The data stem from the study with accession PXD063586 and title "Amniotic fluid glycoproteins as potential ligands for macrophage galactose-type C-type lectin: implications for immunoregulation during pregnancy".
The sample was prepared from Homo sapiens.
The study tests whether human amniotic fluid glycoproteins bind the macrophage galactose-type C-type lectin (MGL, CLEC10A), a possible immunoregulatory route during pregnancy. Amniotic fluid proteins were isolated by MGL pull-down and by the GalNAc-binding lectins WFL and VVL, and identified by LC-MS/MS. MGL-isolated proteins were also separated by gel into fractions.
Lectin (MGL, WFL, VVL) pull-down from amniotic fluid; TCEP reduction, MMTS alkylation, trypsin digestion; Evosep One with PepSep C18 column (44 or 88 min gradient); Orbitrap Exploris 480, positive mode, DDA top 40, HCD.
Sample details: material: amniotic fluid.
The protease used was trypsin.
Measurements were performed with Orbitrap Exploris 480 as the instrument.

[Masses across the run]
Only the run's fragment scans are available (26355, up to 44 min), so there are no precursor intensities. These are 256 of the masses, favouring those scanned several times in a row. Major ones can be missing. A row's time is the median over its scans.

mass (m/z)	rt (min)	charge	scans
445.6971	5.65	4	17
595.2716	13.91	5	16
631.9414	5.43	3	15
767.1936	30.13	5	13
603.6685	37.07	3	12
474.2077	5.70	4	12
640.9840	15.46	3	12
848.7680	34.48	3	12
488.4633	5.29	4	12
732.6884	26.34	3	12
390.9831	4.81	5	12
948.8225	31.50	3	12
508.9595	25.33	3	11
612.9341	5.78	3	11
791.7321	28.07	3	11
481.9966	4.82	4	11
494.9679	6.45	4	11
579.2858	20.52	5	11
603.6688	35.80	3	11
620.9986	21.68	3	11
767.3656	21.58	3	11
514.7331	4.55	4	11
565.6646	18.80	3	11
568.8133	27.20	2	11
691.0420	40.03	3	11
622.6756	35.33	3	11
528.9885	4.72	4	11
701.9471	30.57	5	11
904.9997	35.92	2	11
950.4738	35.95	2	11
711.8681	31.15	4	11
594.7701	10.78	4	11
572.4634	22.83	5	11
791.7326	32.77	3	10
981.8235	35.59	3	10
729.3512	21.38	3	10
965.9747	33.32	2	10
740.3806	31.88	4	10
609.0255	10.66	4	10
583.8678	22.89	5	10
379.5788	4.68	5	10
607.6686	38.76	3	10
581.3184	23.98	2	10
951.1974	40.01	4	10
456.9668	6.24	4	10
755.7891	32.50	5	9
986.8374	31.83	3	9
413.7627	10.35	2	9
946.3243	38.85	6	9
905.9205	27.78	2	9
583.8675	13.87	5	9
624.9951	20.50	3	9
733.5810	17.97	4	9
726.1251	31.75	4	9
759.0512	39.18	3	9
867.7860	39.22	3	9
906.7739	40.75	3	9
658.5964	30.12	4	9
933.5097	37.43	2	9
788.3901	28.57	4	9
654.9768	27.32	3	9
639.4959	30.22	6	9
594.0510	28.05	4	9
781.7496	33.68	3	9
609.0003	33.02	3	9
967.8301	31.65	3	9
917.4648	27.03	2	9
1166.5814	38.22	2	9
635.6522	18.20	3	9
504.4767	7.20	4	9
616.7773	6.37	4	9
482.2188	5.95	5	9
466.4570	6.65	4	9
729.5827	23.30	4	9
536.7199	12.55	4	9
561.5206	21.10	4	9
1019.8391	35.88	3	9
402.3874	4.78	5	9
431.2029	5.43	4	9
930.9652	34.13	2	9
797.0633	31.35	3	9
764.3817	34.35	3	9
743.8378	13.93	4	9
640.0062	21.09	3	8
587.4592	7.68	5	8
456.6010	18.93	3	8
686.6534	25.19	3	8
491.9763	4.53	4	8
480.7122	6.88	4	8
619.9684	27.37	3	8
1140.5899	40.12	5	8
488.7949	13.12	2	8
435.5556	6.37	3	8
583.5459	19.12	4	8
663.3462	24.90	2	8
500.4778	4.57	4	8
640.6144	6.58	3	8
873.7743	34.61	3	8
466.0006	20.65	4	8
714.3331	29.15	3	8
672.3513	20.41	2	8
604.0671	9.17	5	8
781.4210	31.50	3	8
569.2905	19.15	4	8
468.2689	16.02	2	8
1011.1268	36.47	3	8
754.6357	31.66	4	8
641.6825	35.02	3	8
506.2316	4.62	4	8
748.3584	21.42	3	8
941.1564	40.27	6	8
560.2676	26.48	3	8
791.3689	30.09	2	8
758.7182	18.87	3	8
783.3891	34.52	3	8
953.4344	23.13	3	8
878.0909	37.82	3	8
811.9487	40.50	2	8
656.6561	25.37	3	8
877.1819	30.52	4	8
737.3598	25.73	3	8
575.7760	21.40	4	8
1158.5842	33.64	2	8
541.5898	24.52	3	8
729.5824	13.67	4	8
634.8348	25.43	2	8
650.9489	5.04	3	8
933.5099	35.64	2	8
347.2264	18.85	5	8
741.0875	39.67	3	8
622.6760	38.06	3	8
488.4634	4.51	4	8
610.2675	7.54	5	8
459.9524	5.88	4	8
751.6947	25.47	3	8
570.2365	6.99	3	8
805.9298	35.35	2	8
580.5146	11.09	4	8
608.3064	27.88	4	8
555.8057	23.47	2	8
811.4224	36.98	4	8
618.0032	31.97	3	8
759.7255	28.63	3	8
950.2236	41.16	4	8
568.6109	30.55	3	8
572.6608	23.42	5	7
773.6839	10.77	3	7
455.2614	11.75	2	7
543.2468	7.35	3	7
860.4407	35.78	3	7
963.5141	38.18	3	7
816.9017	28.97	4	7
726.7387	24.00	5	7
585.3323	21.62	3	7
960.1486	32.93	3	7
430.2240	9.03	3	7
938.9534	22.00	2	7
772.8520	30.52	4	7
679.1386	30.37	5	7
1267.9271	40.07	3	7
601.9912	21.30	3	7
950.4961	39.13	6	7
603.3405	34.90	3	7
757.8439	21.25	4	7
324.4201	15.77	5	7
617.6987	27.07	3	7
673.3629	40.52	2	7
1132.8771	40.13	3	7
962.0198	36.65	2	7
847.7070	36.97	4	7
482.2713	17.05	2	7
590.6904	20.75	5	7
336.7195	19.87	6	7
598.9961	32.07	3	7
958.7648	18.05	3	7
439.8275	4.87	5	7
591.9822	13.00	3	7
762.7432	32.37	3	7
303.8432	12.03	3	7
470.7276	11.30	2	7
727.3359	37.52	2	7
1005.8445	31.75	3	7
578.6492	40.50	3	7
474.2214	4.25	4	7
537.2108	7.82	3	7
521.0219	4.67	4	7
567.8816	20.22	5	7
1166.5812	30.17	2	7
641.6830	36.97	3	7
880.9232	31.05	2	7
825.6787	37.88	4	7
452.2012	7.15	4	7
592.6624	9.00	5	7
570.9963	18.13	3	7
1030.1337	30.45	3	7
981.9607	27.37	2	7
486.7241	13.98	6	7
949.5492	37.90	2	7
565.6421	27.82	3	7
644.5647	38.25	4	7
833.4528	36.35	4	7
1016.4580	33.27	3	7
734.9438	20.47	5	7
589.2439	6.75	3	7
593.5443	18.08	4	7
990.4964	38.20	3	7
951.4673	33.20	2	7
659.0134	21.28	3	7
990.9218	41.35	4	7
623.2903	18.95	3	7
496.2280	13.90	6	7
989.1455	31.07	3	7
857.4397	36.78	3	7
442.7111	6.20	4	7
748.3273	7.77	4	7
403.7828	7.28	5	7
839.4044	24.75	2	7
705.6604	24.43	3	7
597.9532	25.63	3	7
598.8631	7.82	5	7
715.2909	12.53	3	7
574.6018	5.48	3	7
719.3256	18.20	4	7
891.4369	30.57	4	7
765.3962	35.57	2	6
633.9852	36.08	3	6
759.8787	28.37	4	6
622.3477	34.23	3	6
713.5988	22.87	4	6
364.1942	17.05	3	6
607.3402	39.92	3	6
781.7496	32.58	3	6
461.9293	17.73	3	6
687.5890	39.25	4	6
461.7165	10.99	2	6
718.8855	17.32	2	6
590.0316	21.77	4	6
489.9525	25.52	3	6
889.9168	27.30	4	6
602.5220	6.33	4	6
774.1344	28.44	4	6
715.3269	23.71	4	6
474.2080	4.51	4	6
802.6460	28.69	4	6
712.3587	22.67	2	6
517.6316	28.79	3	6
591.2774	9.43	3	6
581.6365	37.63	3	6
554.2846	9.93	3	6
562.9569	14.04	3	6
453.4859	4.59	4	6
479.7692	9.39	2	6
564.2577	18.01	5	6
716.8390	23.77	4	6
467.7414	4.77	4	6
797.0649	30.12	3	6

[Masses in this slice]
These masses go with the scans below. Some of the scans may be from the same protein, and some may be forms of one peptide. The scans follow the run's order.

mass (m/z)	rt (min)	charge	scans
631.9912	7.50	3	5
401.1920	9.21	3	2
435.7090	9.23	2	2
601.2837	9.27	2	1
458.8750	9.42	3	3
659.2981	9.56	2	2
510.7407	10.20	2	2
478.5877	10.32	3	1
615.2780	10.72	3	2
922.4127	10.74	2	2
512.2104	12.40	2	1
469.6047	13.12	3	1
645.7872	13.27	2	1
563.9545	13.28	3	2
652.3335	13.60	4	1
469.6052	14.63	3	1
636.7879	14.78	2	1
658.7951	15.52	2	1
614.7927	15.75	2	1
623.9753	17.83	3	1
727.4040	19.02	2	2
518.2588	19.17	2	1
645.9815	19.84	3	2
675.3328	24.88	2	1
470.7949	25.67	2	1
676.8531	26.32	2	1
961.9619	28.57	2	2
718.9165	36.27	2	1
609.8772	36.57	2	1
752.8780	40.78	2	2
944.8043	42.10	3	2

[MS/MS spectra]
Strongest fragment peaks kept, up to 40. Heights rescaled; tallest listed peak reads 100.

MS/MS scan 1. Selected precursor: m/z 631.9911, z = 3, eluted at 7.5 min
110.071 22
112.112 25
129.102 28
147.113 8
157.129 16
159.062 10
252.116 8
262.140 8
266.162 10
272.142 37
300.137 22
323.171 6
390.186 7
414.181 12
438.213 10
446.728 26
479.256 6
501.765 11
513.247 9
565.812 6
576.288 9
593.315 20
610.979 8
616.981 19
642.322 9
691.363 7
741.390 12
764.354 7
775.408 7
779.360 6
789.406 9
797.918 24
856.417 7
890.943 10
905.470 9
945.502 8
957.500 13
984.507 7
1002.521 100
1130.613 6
Best candidate: LTPFM(+15.99)LGALVAM(+57.02)YEHK (confidence 25%); or LTPFM(+15.99)LGALVAMYE(+57.02)HK (confidence 5%)
Same sequence; the site is what is uncertain.
Peak annotations for the first candidate: 110.071 H immonium, 129.102 y1-H2O, 147.113 y1, 266.162 y2-H2O, 576.288 y4, 764.354 y5, 890.943 y15++, 1130.613 b11

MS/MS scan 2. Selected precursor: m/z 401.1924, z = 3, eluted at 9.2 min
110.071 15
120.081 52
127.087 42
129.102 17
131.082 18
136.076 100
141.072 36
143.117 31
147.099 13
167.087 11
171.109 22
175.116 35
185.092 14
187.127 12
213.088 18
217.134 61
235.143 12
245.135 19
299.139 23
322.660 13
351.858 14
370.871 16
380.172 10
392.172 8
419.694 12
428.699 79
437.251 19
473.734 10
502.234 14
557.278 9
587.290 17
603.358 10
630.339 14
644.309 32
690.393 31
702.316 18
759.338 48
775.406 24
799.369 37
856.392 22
Best candidate: TPFPDSSTH(+57.02)R (confidence 75%)
Peak annotations: 110.071 H immonium, 120.081 F immonium, 175.116 y1, 322.660 y5++, 380.172 y6++, 419.694 y7-H2O++, 428.699 y7++, 502.234 y8++, 557.278 y4, 644.309 y5, 759.338 y6, 856.392 y7

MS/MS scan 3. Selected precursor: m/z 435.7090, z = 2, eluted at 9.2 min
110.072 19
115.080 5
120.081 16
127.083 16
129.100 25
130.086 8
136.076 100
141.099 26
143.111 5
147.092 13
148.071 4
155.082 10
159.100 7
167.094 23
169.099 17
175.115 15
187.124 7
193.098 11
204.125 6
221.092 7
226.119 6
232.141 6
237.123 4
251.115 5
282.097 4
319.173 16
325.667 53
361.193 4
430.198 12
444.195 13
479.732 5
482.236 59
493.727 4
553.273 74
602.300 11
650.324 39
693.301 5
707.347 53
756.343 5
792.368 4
Best candidate: YGPAYSGR (confidence 99%)
Peak annotations: 136.076 Y immonium, 155.082 internal-GP, 169.099 internal-PA, 193.098 a2, 221.092 b2, 226.119 internal-GPA, 232.141 y2, 319.173 y3, 325.667 y6++, 482.236 y4, 553.273 y5, 650.324 y6, 707.347 y7

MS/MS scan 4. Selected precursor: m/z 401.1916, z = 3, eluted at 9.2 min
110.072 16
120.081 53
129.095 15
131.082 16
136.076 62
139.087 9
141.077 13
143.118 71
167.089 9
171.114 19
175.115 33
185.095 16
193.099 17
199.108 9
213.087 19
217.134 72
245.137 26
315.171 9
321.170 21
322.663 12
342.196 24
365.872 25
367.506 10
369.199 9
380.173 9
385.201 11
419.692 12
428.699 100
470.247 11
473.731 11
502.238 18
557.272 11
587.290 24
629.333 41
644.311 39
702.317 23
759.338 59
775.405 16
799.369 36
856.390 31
Best candidate: no peptide assigned

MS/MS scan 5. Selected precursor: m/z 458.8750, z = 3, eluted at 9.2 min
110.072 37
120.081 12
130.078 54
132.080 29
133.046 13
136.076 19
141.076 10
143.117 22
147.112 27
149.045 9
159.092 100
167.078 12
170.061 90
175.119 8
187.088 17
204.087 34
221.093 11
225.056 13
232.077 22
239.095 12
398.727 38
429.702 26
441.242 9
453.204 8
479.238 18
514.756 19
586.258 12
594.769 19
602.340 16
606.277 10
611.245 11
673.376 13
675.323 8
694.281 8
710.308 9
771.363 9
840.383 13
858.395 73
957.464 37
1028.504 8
Best candidate: WC(+57.02)AVSEH(+57.02)EATK (confidence 45%); or WC(+57.02)AVSEHE(+57.02)ATK (confidence 15%); or WC(+57.02)AVSE(+57.02)HEATK (confidence 10%)
Same sequence; the site is what is uncertain.
Peak annotations for the first candidate: 110.072 H immonium, 147.112 y1, 159.092 W immonium, 232.077 internal-C(+57.02)A, 429.702 y7++, 453.204 parent-NH3+++, 479.238 y8++, 514.756 y9++, 586.258 y10-NH3++, 594.769 y10++, 771.363 y6, 840.383 y7-H2O, 858.395 y7, 957.464 y8, 1028.504 y9

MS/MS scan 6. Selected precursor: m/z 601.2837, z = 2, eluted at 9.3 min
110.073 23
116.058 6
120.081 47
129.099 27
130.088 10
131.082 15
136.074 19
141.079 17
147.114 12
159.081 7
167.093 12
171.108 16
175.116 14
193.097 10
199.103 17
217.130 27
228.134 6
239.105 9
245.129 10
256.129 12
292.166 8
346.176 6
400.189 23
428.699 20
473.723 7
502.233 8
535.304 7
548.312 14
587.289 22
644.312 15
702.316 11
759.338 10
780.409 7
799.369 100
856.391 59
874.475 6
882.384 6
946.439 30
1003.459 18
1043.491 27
Best candidate: (+57.02)-TPFPDSSTHR (confidence 50%); or TPFPDSSTH(+57.02)R (confidence 20%)
Same sequence; the site is what is uncertain.
Peak annotations for the first candidate: 110.073 H immonium, 120.081 F immonium, 131.082 a1, 228.134 a2, 245.129 internal-PF, 256.129 b2, 400.189 y7++, 473.723 y8++, 587.289 y5, 702.316 b6, 799.369 y7, 946.439 y8, 1043.491 y9

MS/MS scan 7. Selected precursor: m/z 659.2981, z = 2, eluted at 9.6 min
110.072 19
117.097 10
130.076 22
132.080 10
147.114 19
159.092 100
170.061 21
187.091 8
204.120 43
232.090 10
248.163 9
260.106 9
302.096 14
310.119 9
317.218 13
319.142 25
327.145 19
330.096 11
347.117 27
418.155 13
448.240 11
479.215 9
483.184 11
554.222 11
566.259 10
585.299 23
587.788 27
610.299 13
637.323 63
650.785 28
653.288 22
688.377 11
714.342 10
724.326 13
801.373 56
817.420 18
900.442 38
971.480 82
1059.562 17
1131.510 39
Best candidate: WC(+57.02)AVSEHEATK (confidence 99%)
Peak annotations: 110.072 H immonium, 147.114 y1, 159.092 W immonium, 248.163 y2, 347.117 b2, 418.155 b3, 448.240 y4, 483.184 internal-SEHE, 566.259 y10++, 585.299 y5, 650.785 parent-NH3++, 714.342 y6, 801.373 y7, 900.442 y8, 971.480 y9, 1131.510 y10

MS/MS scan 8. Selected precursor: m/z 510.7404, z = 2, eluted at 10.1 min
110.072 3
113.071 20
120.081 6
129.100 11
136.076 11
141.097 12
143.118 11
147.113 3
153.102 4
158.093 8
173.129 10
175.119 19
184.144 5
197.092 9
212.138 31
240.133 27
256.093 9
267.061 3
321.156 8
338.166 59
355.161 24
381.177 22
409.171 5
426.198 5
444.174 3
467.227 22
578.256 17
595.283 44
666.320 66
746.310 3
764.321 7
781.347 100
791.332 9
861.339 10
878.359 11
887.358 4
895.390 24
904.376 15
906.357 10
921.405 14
Best candidate: (+26.02)-VNDAQEYR (confidence 85%)
Peak annotations: 136.076 Y immonium, 158.093 y1-NH3, 175.119 y1, 212.138 a2, 240.133 b2, 321.156 y2-NH3, 355.161 b3, 409.171 b4-NH3, 426.198 b4, 444.174 internal-DAQE, 467.227 y3, 578.256 y4-NH3, 595.283 y4, 666.320 y5, 764.321 y6-NH3, 781.347 y6, 878.359 y7-NH3, 895.390 y7

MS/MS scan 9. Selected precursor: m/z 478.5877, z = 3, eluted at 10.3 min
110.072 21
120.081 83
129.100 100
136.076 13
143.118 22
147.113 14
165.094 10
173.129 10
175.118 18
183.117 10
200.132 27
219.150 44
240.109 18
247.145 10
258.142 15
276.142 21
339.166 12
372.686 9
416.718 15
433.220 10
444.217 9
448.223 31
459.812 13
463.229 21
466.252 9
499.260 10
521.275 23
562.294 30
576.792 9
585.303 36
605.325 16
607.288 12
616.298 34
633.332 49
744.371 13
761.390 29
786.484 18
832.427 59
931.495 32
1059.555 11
Best candidate: VFQQVAQASK(+57.02)DR (confidence 60%); or VFQQVAQASKD(+57.02)R (confidence 10%)
Same sequence; the site is what is uncertain.
Peak annotations for the first candidate: 120.081 F immonium, 175.118 y1, 219.150 a2, 247.145 b2, 372.686 y6-NH3++, 416.718 y7++, 466.252 y8++, 521.275 y9-H2O++, 562.294 y4, 585.303 b5-NH3, 633.332 y5, 761.390 y6, 832.427 y7, 931.495 y8, 1059.555 y9

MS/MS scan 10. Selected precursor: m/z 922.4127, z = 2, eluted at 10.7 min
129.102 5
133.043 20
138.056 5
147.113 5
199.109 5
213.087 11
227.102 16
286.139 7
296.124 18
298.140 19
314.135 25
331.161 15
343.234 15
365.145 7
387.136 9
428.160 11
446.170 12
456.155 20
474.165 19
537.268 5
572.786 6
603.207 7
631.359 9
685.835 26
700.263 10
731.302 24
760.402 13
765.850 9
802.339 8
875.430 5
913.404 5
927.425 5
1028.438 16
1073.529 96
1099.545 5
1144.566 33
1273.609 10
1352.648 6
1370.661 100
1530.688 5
Best candidate: (+26.02)-EGTC(+57.02)PEAPTDEC(+57.02)KPVK (confidence 90%)
Peak annotations: 129.102 y1-H2O, 133.043 C(cam) immonium, 147.113 y1, 199.109 internal-PT, 213.087 b2, 227.102 internal-PE, 286.139 a3, 296.124 b3-H2O, 298.140 internal-PEA, 314.135 b3, 343.234 y3, 387.136 internal-C(+57.02)PE, 446.170 a4, 456.155 b4-H2O, 474.165 b4, 537.268 y9++, 572.786 y10++, 603.207 internal-PTDEC(+57.02), 631.359 y5, 685.835 y12++, 700.263 b6, 731.302 internal-PTDEC(+57.02)K, 760.402 y6, 765.850 y13++, 875.430 y7, 913.404 parent-H2O++, 1073.529 y9, 1144.566 y10, 1273.609 y11, 1352.648 y12-H2O, 1370.661 y12, 1530.688 y13

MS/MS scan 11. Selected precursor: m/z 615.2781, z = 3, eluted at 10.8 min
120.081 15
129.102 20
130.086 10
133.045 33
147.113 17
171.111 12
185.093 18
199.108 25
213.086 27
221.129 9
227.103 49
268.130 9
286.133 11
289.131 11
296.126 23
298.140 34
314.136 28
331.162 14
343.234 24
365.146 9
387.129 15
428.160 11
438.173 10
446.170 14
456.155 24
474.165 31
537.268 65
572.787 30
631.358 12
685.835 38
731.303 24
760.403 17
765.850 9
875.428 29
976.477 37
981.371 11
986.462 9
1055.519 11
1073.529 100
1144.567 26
Same neutral mass as scan 10, in a different charge state and at about the same time. The peaks in common include that scan's y6, y7, y9, y9++, y10, y10++, y12++ and y13++.
Best candidate: (+26.02)-EGTC(+57.02)PEAPTDEC(+57.02)KPVK (confidence 90%)
Peak annotations: 129.102 y1-H2O, 130.086 y1-NH3, 133.045 C(cam) immonium, 147.113 y1, 171.111 internal-PT-CO, 185.093 a2, 199.108 internal-PT, 213.086 b2, 227.103 internal-PE, 289.131 internal-C(+57.02)K, 296.126 b3-H2O, 298.140 internal-PEA, 314.136 b3, 343.234 y3, 446.170 a4, 456.155 b4-H2O, 474.165 b4, 537.268 y9++, 572.787 y10++, 631.358 y5, 685.835 y12++, 731.303 internal-PTDEC(+57.02)K, 760.403 y6, 765.850 y13++, 875.428 y7, 976.477 y8, 1055.519 y9-H2O, 1073.529 y9, 1144.567 y10

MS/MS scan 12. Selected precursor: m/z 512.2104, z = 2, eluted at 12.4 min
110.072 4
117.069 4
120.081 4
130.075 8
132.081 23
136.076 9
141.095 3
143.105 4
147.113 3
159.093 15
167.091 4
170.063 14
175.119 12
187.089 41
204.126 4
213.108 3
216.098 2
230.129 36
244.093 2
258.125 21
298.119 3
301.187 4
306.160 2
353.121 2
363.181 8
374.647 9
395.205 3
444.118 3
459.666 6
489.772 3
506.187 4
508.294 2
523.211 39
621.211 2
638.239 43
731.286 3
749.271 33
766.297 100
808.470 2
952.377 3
Best candidate: AWQDC(+57.02)GMR (confidence 99%)
Peak annotations: 159.093 W immonium, 175.119 y1, 216.098 internal-QD-CO, 230.129 a2, 244.093 internal-QD, 258.125 b2, 306.160 y2, 363.181 y3, 374.647 y6-H2O++, 506.187 y4-NH3, 523.211 y4, 621.211 y5-NH3, 638.239 y5, 749.271 y6-NH3, 766.297 y6, 952.377 y7

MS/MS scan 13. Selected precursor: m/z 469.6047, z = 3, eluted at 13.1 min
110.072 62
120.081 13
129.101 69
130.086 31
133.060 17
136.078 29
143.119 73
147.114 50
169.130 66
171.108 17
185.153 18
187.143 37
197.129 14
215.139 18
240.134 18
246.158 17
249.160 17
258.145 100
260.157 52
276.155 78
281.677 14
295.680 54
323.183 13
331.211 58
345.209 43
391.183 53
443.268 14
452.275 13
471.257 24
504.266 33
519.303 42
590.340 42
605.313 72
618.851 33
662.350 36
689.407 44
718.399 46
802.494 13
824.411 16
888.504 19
Best candidate: LSEFKLETRGVK (confidence 35%)
Peak annotations: 120.081 F immonium, 129.101 y1-H2O, 130.086 y1-NH3, 147.114 y1, 689.407 y6, 802.494 y7

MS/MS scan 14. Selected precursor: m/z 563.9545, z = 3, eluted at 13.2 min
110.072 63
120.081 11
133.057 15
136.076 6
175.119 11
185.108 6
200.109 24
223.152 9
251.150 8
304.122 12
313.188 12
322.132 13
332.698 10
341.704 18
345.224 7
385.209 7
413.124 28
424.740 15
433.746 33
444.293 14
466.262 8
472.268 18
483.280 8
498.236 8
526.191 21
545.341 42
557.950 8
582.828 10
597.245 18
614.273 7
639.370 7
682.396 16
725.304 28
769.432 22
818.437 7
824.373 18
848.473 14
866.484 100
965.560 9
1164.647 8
Best candidate: DC(+57.02)HLAQVPSHTVVAR (confidence 99%)
Peak annotations: 110.072 H immonium, 175.119 y1, 251.150 internal-HL, 313.188 internal-LAQ, 332.698 y6-H2O++, 341.704 y6++, 345.224 y3, 413.124 b3, 424.740 y8-H2O++, 433.746 y8++, 444.293 y4, 472.268 y13+++, 483.280 y9++, 545.341 y5, 557.950 parent-H2O+++, 582.828 y11++, 597.245 b5, 639.370 y12++, 682.396 y6, 725.304 b6, 769.432 y7, 824.373 b7, 848.473 y8-H2O, 866.484 y8, 965.560 y9, 1164.647 y11

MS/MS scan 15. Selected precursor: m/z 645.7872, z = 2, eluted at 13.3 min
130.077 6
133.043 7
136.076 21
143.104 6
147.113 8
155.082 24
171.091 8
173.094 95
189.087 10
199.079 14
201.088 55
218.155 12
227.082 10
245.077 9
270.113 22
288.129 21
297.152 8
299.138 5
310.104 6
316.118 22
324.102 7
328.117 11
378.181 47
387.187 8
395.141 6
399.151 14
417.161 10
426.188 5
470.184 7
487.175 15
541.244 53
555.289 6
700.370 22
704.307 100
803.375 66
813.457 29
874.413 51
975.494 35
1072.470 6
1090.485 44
Best candidate: AEDTAVYYC(+57.02)AK (confidence 99%)
Peak annotations: 133.043 C(cam) immonium, 136.076 Y immonium, 147.113 y1, 173.094 a2, 201.088 b2, 245.077 internal-ED, 324.102 internal-YC(+57.02), 378.181 y3, 387.187 internal-DTAV, 395.141 internal-YC(+57.02)A, 399.151 b4-H2O, 417.161 b4, 470.184 b5-H2O, 541.244 y4, 704.307 y5, 803.375 y6, 874.413 y7, 1072.470 y9-H2O, 1090.485 y9

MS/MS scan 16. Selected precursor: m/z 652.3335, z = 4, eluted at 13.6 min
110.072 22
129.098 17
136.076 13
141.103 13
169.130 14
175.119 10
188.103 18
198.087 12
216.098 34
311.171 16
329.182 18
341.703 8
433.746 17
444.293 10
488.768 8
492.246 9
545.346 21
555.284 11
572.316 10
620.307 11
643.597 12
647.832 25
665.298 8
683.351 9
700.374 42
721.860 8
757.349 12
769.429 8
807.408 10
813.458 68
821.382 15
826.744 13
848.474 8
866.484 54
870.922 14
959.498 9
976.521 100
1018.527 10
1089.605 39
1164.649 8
Best candidate: KPVDEYKDC(+57.02)H(+57.02)LAQVPSHTVVAR (confidence 15%); or KPVDEYK(+57.02)DC(+57.02)HLAQVPSHTVVAR (confidence 10%)
Same sequence; the site is what is uncertain.
Peak annotations for the first candidate: 110.072 H immonium, 136.076 Y immonium, 175.119 y1, 341.703 y6++, 433.746 y8++, 444.293 y4, 545.346 y5, 620.307 y21++++, 647.832 parent-H2O++++, 665.298 b10++, 769.429 y7, 821.382 b13++, 826.744 y21+++, 848.474 y8-H2O, 866.484 y8, 870.922 b14++, 1164.649 y11

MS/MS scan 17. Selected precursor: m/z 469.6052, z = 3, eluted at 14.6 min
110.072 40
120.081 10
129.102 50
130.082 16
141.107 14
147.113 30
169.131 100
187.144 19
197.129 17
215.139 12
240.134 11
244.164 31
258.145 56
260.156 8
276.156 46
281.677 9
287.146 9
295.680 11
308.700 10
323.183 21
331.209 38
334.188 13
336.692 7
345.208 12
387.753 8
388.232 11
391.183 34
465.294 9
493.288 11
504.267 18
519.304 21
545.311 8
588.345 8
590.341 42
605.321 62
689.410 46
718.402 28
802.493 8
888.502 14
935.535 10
Best candidate: none found

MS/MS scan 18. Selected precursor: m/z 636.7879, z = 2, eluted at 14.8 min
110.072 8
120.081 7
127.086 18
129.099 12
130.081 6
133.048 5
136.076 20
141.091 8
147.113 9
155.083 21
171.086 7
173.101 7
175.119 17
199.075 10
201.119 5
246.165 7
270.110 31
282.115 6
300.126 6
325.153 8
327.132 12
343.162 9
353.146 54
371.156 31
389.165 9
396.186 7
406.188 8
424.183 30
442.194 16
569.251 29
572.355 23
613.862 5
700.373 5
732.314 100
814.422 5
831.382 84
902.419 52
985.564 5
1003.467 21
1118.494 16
Best candidate: (+26.02)-AGDTAVYYC(+57.02)AR (confidence 90%)
Peak annotations: 127.086 a2, 136.076 Y immonium, 155.083 b2, 175.119 y1, 270.110 b3, 327.132 internal-YY, 343.162 a4, 353.146 b4-H2O, 371.156 b4, 406.188 y3, 424.183 b5-H2O, 442.194 b5, 569.251 y4, 732.314 y5, 831.382 y6, 902.419 y7, 1003.467 y8, 1118.494 y9

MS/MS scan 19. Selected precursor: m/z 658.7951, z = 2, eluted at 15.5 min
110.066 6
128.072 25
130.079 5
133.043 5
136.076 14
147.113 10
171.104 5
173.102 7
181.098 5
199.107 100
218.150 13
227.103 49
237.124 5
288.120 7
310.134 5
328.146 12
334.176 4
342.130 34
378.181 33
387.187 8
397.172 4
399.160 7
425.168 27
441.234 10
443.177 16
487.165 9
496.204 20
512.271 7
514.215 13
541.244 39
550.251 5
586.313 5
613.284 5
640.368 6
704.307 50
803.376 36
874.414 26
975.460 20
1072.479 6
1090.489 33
Relative to scan 15, this peptide measures about 26.02 Da heavier. The peaks in common include scan 15's y1, y3, y4, y5, y6, y7 and y9. Shifted by that mass: that scan's b2 to 227.103, b4 to 443.177.
Best candidate: (+26.02)-AEDTAVYYC(+57.02)AK (confidence 90%)
Peak annotations: 133.043 C(cam) immonium, 136.076 Y immonium, 147.113 y1, 199.107 a2, 218.150 y2, 227.103 b2, 288.120 internal-DTA, 334.176 internal-AVY, 342.130 b3, 378.181 y3, 387.187 internal-DTAV, 425.168 b4-H2O, 443.177 b4, 487.165 internal-YYC(+57.02), 496.204 b5-H2O, 514.215 b5, 541.244 y4, 613.284 b6, 704.307 y5, 803.376 y6, 874.414 y7, 975.460 y8, 1072.479 y9-H2O, 1090.489 y9

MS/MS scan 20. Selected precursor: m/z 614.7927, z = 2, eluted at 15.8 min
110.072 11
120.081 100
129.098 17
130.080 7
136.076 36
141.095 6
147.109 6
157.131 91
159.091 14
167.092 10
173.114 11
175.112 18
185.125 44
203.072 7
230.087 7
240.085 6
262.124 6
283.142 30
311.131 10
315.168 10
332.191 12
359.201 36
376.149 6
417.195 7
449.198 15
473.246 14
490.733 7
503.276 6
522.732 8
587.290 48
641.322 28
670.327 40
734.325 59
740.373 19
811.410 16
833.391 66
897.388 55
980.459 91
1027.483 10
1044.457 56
Best candidate: AIFYM(+15.99)NNPSR (confidence 99%)
Peak annotations: 120.081 F immonium, 136.076 Y immonium, 359.201 y3, 417.195 y7-CH4SO++, 449.198 y7++, 473.246 y4, 490.733 y8-CH4SO++, 522.732 y8++, 587.290 y5, 670.327 y6-CH4SO, 734.325 y6, 833.391 y7-CH4SO, 897.388 y7, 980.459 y8-CH4SO, 1044.457 y8

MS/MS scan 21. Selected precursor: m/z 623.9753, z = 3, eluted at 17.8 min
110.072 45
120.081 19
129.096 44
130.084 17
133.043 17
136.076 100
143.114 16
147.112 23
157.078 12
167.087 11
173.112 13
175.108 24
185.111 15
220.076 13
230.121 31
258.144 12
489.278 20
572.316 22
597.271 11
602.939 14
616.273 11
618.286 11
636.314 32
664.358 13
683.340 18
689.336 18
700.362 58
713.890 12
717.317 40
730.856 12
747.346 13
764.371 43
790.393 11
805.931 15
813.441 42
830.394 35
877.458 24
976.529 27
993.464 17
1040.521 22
Best candidate: DNSK(+57.02)NTLYLQM(+15.99)NSLR (confidence 45%); or (+57.02)-DNSKNTLYLQM(+15.99)NSLR (confidence 20%); or D(+57.02)NSKNTLYLQM(+15.99)NSLR (confidence 10%)
Same sequence; the site is what is uncertain.
Peak annotations for the first candidate: 136.076 Y immonium, 489.278 y4, 572.316 y5-CH4SO, 616.273 b5, 636.314 y5, 717.317 b6, 747.346 y6-NH3, 764.371 y6, 830.394 b7, 877.458 y7, 993.464 b8, 1040.521 y8

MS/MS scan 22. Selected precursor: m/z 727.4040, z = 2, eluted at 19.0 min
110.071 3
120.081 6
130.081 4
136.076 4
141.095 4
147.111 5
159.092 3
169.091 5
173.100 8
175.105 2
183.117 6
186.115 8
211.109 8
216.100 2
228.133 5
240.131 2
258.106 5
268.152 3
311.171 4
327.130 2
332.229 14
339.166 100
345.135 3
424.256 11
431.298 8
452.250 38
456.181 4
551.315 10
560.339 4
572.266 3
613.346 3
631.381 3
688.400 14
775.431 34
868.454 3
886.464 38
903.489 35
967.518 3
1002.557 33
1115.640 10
Best candidate: LHSELKDAVEK(+57.02)K (confidence 40%)
Peak annotations: 110.071 H immonium, 147.111 y1, 332.229 y2, 560.339 y4, 631.381 y5

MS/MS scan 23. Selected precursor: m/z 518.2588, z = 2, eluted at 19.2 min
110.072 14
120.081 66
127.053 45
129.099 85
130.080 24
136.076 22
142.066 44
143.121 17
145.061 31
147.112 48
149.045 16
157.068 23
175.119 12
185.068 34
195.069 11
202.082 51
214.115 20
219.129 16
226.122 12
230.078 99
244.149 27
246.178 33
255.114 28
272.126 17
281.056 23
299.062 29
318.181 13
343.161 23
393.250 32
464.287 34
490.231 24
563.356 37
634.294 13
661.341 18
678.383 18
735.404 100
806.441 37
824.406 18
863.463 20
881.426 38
Best candidate: (+57.02)-DGAGDVAFVK (confidence 70%); or D(+57.02)GAGDVAFVK (confidence 15%)
Same sequence; the site is what is uncertain.
Peak annotations for the first candidate: 120.081 F immonium, 145.061 a1, 147.112 y1, 202.082 a2, 230.078 b2, 246.178 y2, 272.126 internal-GDV, 318.181 internal-VAF, 343.161 internal-AGDV, 393.250 y3, 464.287 y4, 563.356 y5, 678.383 y6, 735.404 y7, 806.441 y8, 863.463 y9

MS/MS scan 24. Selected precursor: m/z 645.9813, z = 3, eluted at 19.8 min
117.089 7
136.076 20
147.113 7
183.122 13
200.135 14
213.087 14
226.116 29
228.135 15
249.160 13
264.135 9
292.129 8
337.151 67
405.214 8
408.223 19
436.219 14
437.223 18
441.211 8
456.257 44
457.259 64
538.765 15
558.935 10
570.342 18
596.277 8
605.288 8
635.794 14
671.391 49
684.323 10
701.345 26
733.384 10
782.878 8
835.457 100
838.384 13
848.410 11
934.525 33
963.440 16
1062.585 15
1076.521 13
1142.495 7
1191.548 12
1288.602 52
Best candidate: GSVQYLPDLDDKNSQEK (confidence 99%)
Peak annotations: 136.076 Y immonium, 147.113 y1, 226.116 b3-H2O, 405.214 internal-QYL, 538.765 y9++, 596.277 y10++, 605.288 y5, 635.794 y11-H2O++, 684.323 internal-PDLDDK, 701.345 y12++, 733.384 y6, 782.878 y13++, 848.410 y7, 963.440 y8, 1076.521 y9, 1191.548 y10, 1288.602 y11

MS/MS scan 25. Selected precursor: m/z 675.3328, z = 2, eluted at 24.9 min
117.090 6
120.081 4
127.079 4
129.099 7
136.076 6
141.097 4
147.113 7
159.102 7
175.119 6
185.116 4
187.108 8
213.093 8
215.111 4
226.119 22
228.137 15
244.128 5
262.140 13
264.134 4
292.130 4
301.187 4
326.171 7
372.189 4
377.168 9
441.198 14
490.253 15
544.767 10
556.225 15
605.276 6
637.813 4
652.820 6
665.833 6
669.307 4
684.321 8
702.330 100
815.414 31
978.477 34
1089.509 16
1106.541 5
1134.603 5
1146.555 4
Relative to scan 24, the neutral mass is about 586.27 Da lighter. The peaks in common include scan 24's y1. Moved by the same mass: scan 24's y7 to 262.140 (y2 here), y8 to 377.168 (y3 here), y9 to 490.253 (y4 here), y10 to 605.276 (y5 here), y11 to 702.330 (y6 here).
Best candidate: GSVQYLPDLDDK (confidence 99%)
Peak annotations: 136.076 Y immonium, 147.113 y1, 187.108 internal-SV, 226.119 b3-H2O, 228.137 internal-VQ, 244.128 b3, 262.140 y2, 264.134 internal-QY-CO, 292.130 internal-QY, 326.171 internal-LPD, 372.189 b4, 377.168 y3, 441.198 internal-PDLD, 490.253 y4, 544.767 y9-H2O++, 556.225 internal-PDLDD, 605.276 y5, 637.813 y11-H2O++, 684.321 y6-H2O, 702.330 y6, 815.414 y7, 978.477 y8, 1089.509 y9-NH3, 1106.541 y9

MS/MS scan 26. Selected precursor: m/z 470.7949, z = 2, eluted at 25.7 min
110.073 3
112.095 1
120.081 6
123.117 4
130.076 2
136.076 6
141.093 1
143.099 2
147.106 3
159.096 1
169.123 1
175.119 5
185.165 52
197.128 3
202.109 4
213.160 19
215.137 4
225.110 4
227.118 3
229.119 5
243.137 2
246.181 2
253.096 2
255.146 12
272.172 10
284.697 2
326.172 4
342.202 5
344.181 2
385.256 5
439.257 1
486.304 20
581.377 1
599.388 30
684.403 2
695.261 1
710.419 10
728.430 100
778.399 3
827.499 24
Best candidate: IVELTLPR (confidence 99%)
Peak annotations: 175.119 y1, 185.165 a2, 197.128 internal-LT-H2O, 213.160 b2, 215.137 internal-LT, 229.119 internal-VE, 255.146 y2-NH3, 272.172 y2, 326.172 internal-ELT-H2O, 342.202 b3, 344.181 internal-ELT, 385.256 y3, 486.304 y4, 581.377 y5-H2O, 599.388 y5, 710.419 y6-H2O, 728.430 y6, 827.499 y7

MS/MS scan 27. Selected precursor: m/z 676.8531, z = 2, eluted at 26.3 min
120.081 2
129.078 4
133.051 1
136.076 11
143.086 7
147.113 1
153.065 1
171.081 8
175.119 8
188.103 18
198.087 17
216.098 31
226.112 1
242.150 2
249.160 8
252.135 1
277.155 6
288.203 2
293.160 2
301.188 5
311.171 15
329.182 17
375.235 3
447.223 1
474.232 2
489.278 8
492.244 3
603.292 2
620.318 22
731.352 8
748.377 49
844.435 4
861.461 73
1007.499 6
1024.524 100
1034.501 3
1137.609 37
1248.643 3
Best candidate: NTLYLQMNSLR (confidence 99%)
Peak annotations: 136.076 Y immonium, 175.119 y1, 188.103 a2, 198.087 b2-H2O, 216.098 b2, 242.150 internal-LQ, 249.160 internal-LY-CO, 277.155 internal-LY, 288.203 y2, 301.188 a3, 311.171 b3-H2O, 329.182 b3, 375.235 y3, 474.232 b4-H2O, 489.278 y4, 492.244 b4, 603.292 y5-NH3, 620.318 y5, 731.352 y6-NH3, 748.377 y6, 844.435 y7-NH3, 861.461 y7, 1007.499 y8-NH3, 1024.524 y8, 1137.609 y9

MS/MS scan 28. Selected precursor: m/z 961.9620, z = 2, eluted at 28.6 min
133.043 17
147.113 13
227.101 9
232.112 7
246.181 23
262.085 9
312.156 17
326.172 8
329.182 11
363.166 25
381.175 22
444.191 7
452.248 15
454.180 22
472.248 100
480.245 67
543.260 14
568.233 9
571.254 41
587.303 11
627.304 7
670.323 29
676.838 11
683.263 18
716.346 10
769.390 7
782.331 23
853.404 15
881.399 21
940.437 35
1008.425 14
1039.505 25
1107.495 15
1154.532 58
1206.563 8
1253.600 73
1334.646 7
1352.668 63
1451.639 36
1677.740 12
Best candidate: no reliable match

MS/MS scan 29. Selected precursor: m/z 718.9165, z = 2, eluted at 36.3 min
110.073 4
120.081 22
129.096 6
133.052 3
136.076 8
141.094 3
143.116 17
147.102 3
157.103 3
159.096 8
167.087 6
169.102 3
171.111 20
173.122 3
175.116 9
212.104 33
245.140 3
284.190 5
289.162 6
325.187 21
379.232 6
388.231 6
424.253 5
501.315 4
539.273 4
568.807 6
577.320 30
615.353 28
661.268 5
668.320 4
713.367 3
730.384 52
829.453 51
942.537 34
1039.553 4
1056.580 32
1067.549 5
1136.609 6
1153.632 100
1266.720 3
Best candidate: GLLPNLVDNLVNR (confidence 99%)
Peak annotations: 143.116 a2, 171.111 b2, 175.116 y1, 212.104 internal-PN, 289.162 y2, 325.187 internal-LPN, 388.231 y3, 424.253 internal-PNLV, 501.315 y4, 568.807 y10-NH3++, 577.320 y10++, 615.353 y5, 730.384 y6, 829.453 y7, 942.537 y8, 1039.553 y9-NH3, 1056.580 y9, 1136.609 y10-NH3, 1153.632 y10, 1266.720 y11

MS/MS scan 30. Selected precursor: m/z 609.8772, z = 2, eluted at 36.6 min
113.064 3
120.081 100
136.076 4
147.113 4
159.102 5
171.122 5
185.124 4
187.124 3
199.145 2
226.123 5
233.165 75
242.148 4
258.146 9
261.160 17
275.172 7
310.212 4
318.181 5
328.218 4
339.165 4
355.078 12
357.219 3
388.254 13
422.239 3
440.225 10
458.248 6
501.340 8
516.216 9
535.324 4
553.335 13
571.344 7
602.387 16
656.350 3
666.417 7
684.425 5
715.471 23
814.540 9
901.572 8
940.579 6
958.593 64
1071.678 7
Best candidate: FLGSVLTLLQK (confidence 99%)
Peak annotations: 120.081 F immonium, 147.113 y1, 233.165 a2, 242.148 internal-LQ, 258.146 y2-NH3, 261.160 b2, 275.172 y2, 318.181 b3, 388.254 y3, 501.340 y4, 602.387 y5, 715.471 y6, 814.540 y7, 901.572 y8, 940.579 y9-H2O, 958.593 y9, 1071.678 y10

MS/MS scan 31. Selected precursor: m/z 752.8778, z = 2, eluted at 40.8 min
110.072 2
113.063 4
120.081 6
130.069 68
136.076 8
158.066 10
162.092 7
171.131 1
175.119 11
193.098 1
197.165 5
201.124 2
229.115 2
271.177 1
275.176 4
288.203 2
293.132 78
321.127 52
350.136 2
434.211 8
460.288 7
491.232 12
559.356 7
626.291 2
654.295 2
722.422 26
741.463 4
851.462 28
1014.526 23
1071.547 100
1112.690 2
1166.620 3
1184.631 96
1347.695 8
Best candidate: (+26.02)-MYLGYEYVTAIR (confidence 85%)
Peak annotations: 130.069 a1, 136.076 Y immonium, 175.119 y1, 201.124 internal-VT, 271.177 y2-NH3, 288.203 y2, 293.132 a2, 321.127 b2, 350.136 internal-GYE, 434.211 b3, 460.288 y4, 491.232 b4, 559.356 y5, 654.295 b5, 722.422 y6, 851.462 y7, 1014.526 y8, 1071.547 y9, 1166.620 y10-H2O, 1184.631 y10, 1347.695 y11

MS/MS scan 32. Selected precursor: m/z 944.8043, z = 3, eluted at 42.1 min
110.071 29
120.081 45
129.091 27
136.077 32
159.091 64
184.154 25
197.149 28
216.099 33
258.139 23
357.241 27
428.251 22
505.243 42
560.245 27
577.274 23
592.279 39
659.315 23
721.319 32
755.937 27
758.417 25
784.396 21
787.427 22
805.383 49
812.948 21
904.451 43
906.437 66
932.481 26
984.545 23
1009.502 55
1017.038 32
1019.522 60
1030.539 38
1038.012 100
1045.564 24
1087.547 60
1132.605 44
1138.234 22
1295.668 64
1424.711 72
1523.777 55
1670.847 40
Best candidate: ASSQWVVGPSYFVEYLIK(+57.02)ESPC(+57.02)TK (confidence 90%)
Peak annotations: 120.081 F immonium, 136.077 Y immonium, 159.091 W immonium, 216.099 internal-SQ, 428.251 internal-IK(+57.02)E, 505.243 y4, 560.245 b5, 592.279 y5, 659.315 b6, 721.319 y6, 906.437 y7, 1009.502 y16++, 1019.522 y8, 1038.012 y17++, 1087.547 y18++, 1132.605 y9, 1295.668 y10, 1424.711 y11, 1523.777 y12, 1670.847 y13

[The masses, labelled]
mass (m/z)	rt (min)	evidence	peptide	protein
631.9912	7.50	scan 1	LTPFM(+15.99)LGALVAM(+57.02)YEHK (only a guess)	GPI, if the peptide is right
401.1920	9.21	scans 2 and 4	TPFPDSSTH(+57.02)R (uncertain)	SERPINE1, if the peptide is right
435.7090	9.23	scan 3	YGPAYSGR	PSG1 (or a close relative)
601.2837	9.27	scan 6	(+57.02)-TPFPDSSTHR (uncertain)	SERPINE1, if the peptide is right
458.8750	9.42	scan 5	WC(+57.02)AVSEH(+57.02)EATK (only a guess)	TF, if the peptide is right
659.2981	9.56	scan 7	WC(+57.02)AVSEHEATK	TF
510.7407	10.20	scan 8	(+26.02)-VNDAQEYR	FETUB
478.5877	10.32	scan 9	VFQQVAQASK(+57.02)DR (uncertain)	SERPINE1, if the peptide is right
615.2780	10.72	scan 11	(+26.02)-EGTC(+57.02)PEAPTDEC(+57.02)KPVK	TF
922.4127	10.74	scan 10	(+26.02)-EGTC(+57.02)PEAPTDEC(+57.02)KPVK	TF
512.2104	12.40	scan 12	AWQDC(+57.02)GMR	FETUB
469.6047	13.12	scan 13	LSEFKLETRGVK (only a guess)	-
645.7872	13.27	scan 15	AEDTAVYYC(+57.02)AK	IGHV3-23 (or a close relative)
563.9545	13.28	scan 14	DC(+57.02)HLAQVPSHTVVAR	TF
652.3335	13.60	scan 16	KPVDEYKDC(+57.02)H(+57.02)LAQVPSHTVVAR (only a guess)	TF, if the peptide is right
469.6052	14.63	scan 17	no label	-
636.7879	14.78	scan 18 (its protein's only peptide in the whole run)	(+26.02)-AGDTAVYYC(+57.02)AR	IGHV3-13 (rests on one peptide)
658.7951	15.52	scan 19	(+26.02)-AEDTAVYYC(+57.02)AK	IGHV3-23 (or a close relative)
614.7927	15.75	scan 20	AIFYM(+15.99)NNPSR	FETUB
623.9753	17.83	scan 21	DNSK(+57.02)NTLYLQM(+15.99)NSLR (only a guess)	IGHV3-23 (or a close relative), if the peptide is right
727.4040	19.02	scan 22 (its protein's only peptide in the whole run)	LHSELKDAVEK(+57.02)K (only a guess)	SCLT1, if the peptide is right (rests on one peptide)
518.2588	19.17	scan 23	(+57.02)-DGAGDVAFVK (site uncertain)	TF
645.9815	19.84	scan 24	GSVQYLPDLDDKNSQEK	FETUB
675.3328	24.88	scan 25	GSVQYLPDLDDK	FETUB
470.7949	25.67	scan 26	IVELTLPR	BPIFB4
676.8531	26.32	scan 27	NTLYLQMNSLR	IGHV3-23 (or a close relative)
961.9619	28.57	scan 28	no label	-
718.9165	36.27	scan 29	GLLPNLVDNLVNR	BPIFB4
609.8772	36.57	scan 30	FLGSVLTLLQK	BPIFB4
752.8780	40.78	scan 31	(+26.02)-MYLGYEYVTAIR	TF
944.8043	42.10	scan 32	ASSQWVVGPSYFVEYLIK(+57.02)ESPC(+57.02)TK	FETUB

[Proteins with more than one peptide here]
- Scans 7, 10, 11, 14, 23 and 31: 5 peptides of Serotransferrin (TF, P02787). These scans cover residues 27-37, 216-225, 259-273, 332-343 and 347-362 of its 698 residues. Scans 5 and 16 may belong here too.
- Scans 8, 12, 20, 24, 25 and 32: 6 peptides of Fetuin-B (FETUB, Q9UGM5). These scans cover residues 67-74, 100-107, 119-128, 195-218 and 302-318 of its 382 residues.
- Scans 15, 19 and 27: 2 peptides of Immunoglobulin heavy variable 3-23 (IGHV3-23, P01764). These scans cover residues 96-117 of its 117 residues. Each could also come from a close relative. Scan 21 may belong here too.
- Scans 26, 29 and 30: 3 peptides of BPI fold-containing family B member 4 (BPIFB4, P59827). These scans cover residues 229-236, 309-321 and 426-436 of its 614 residues.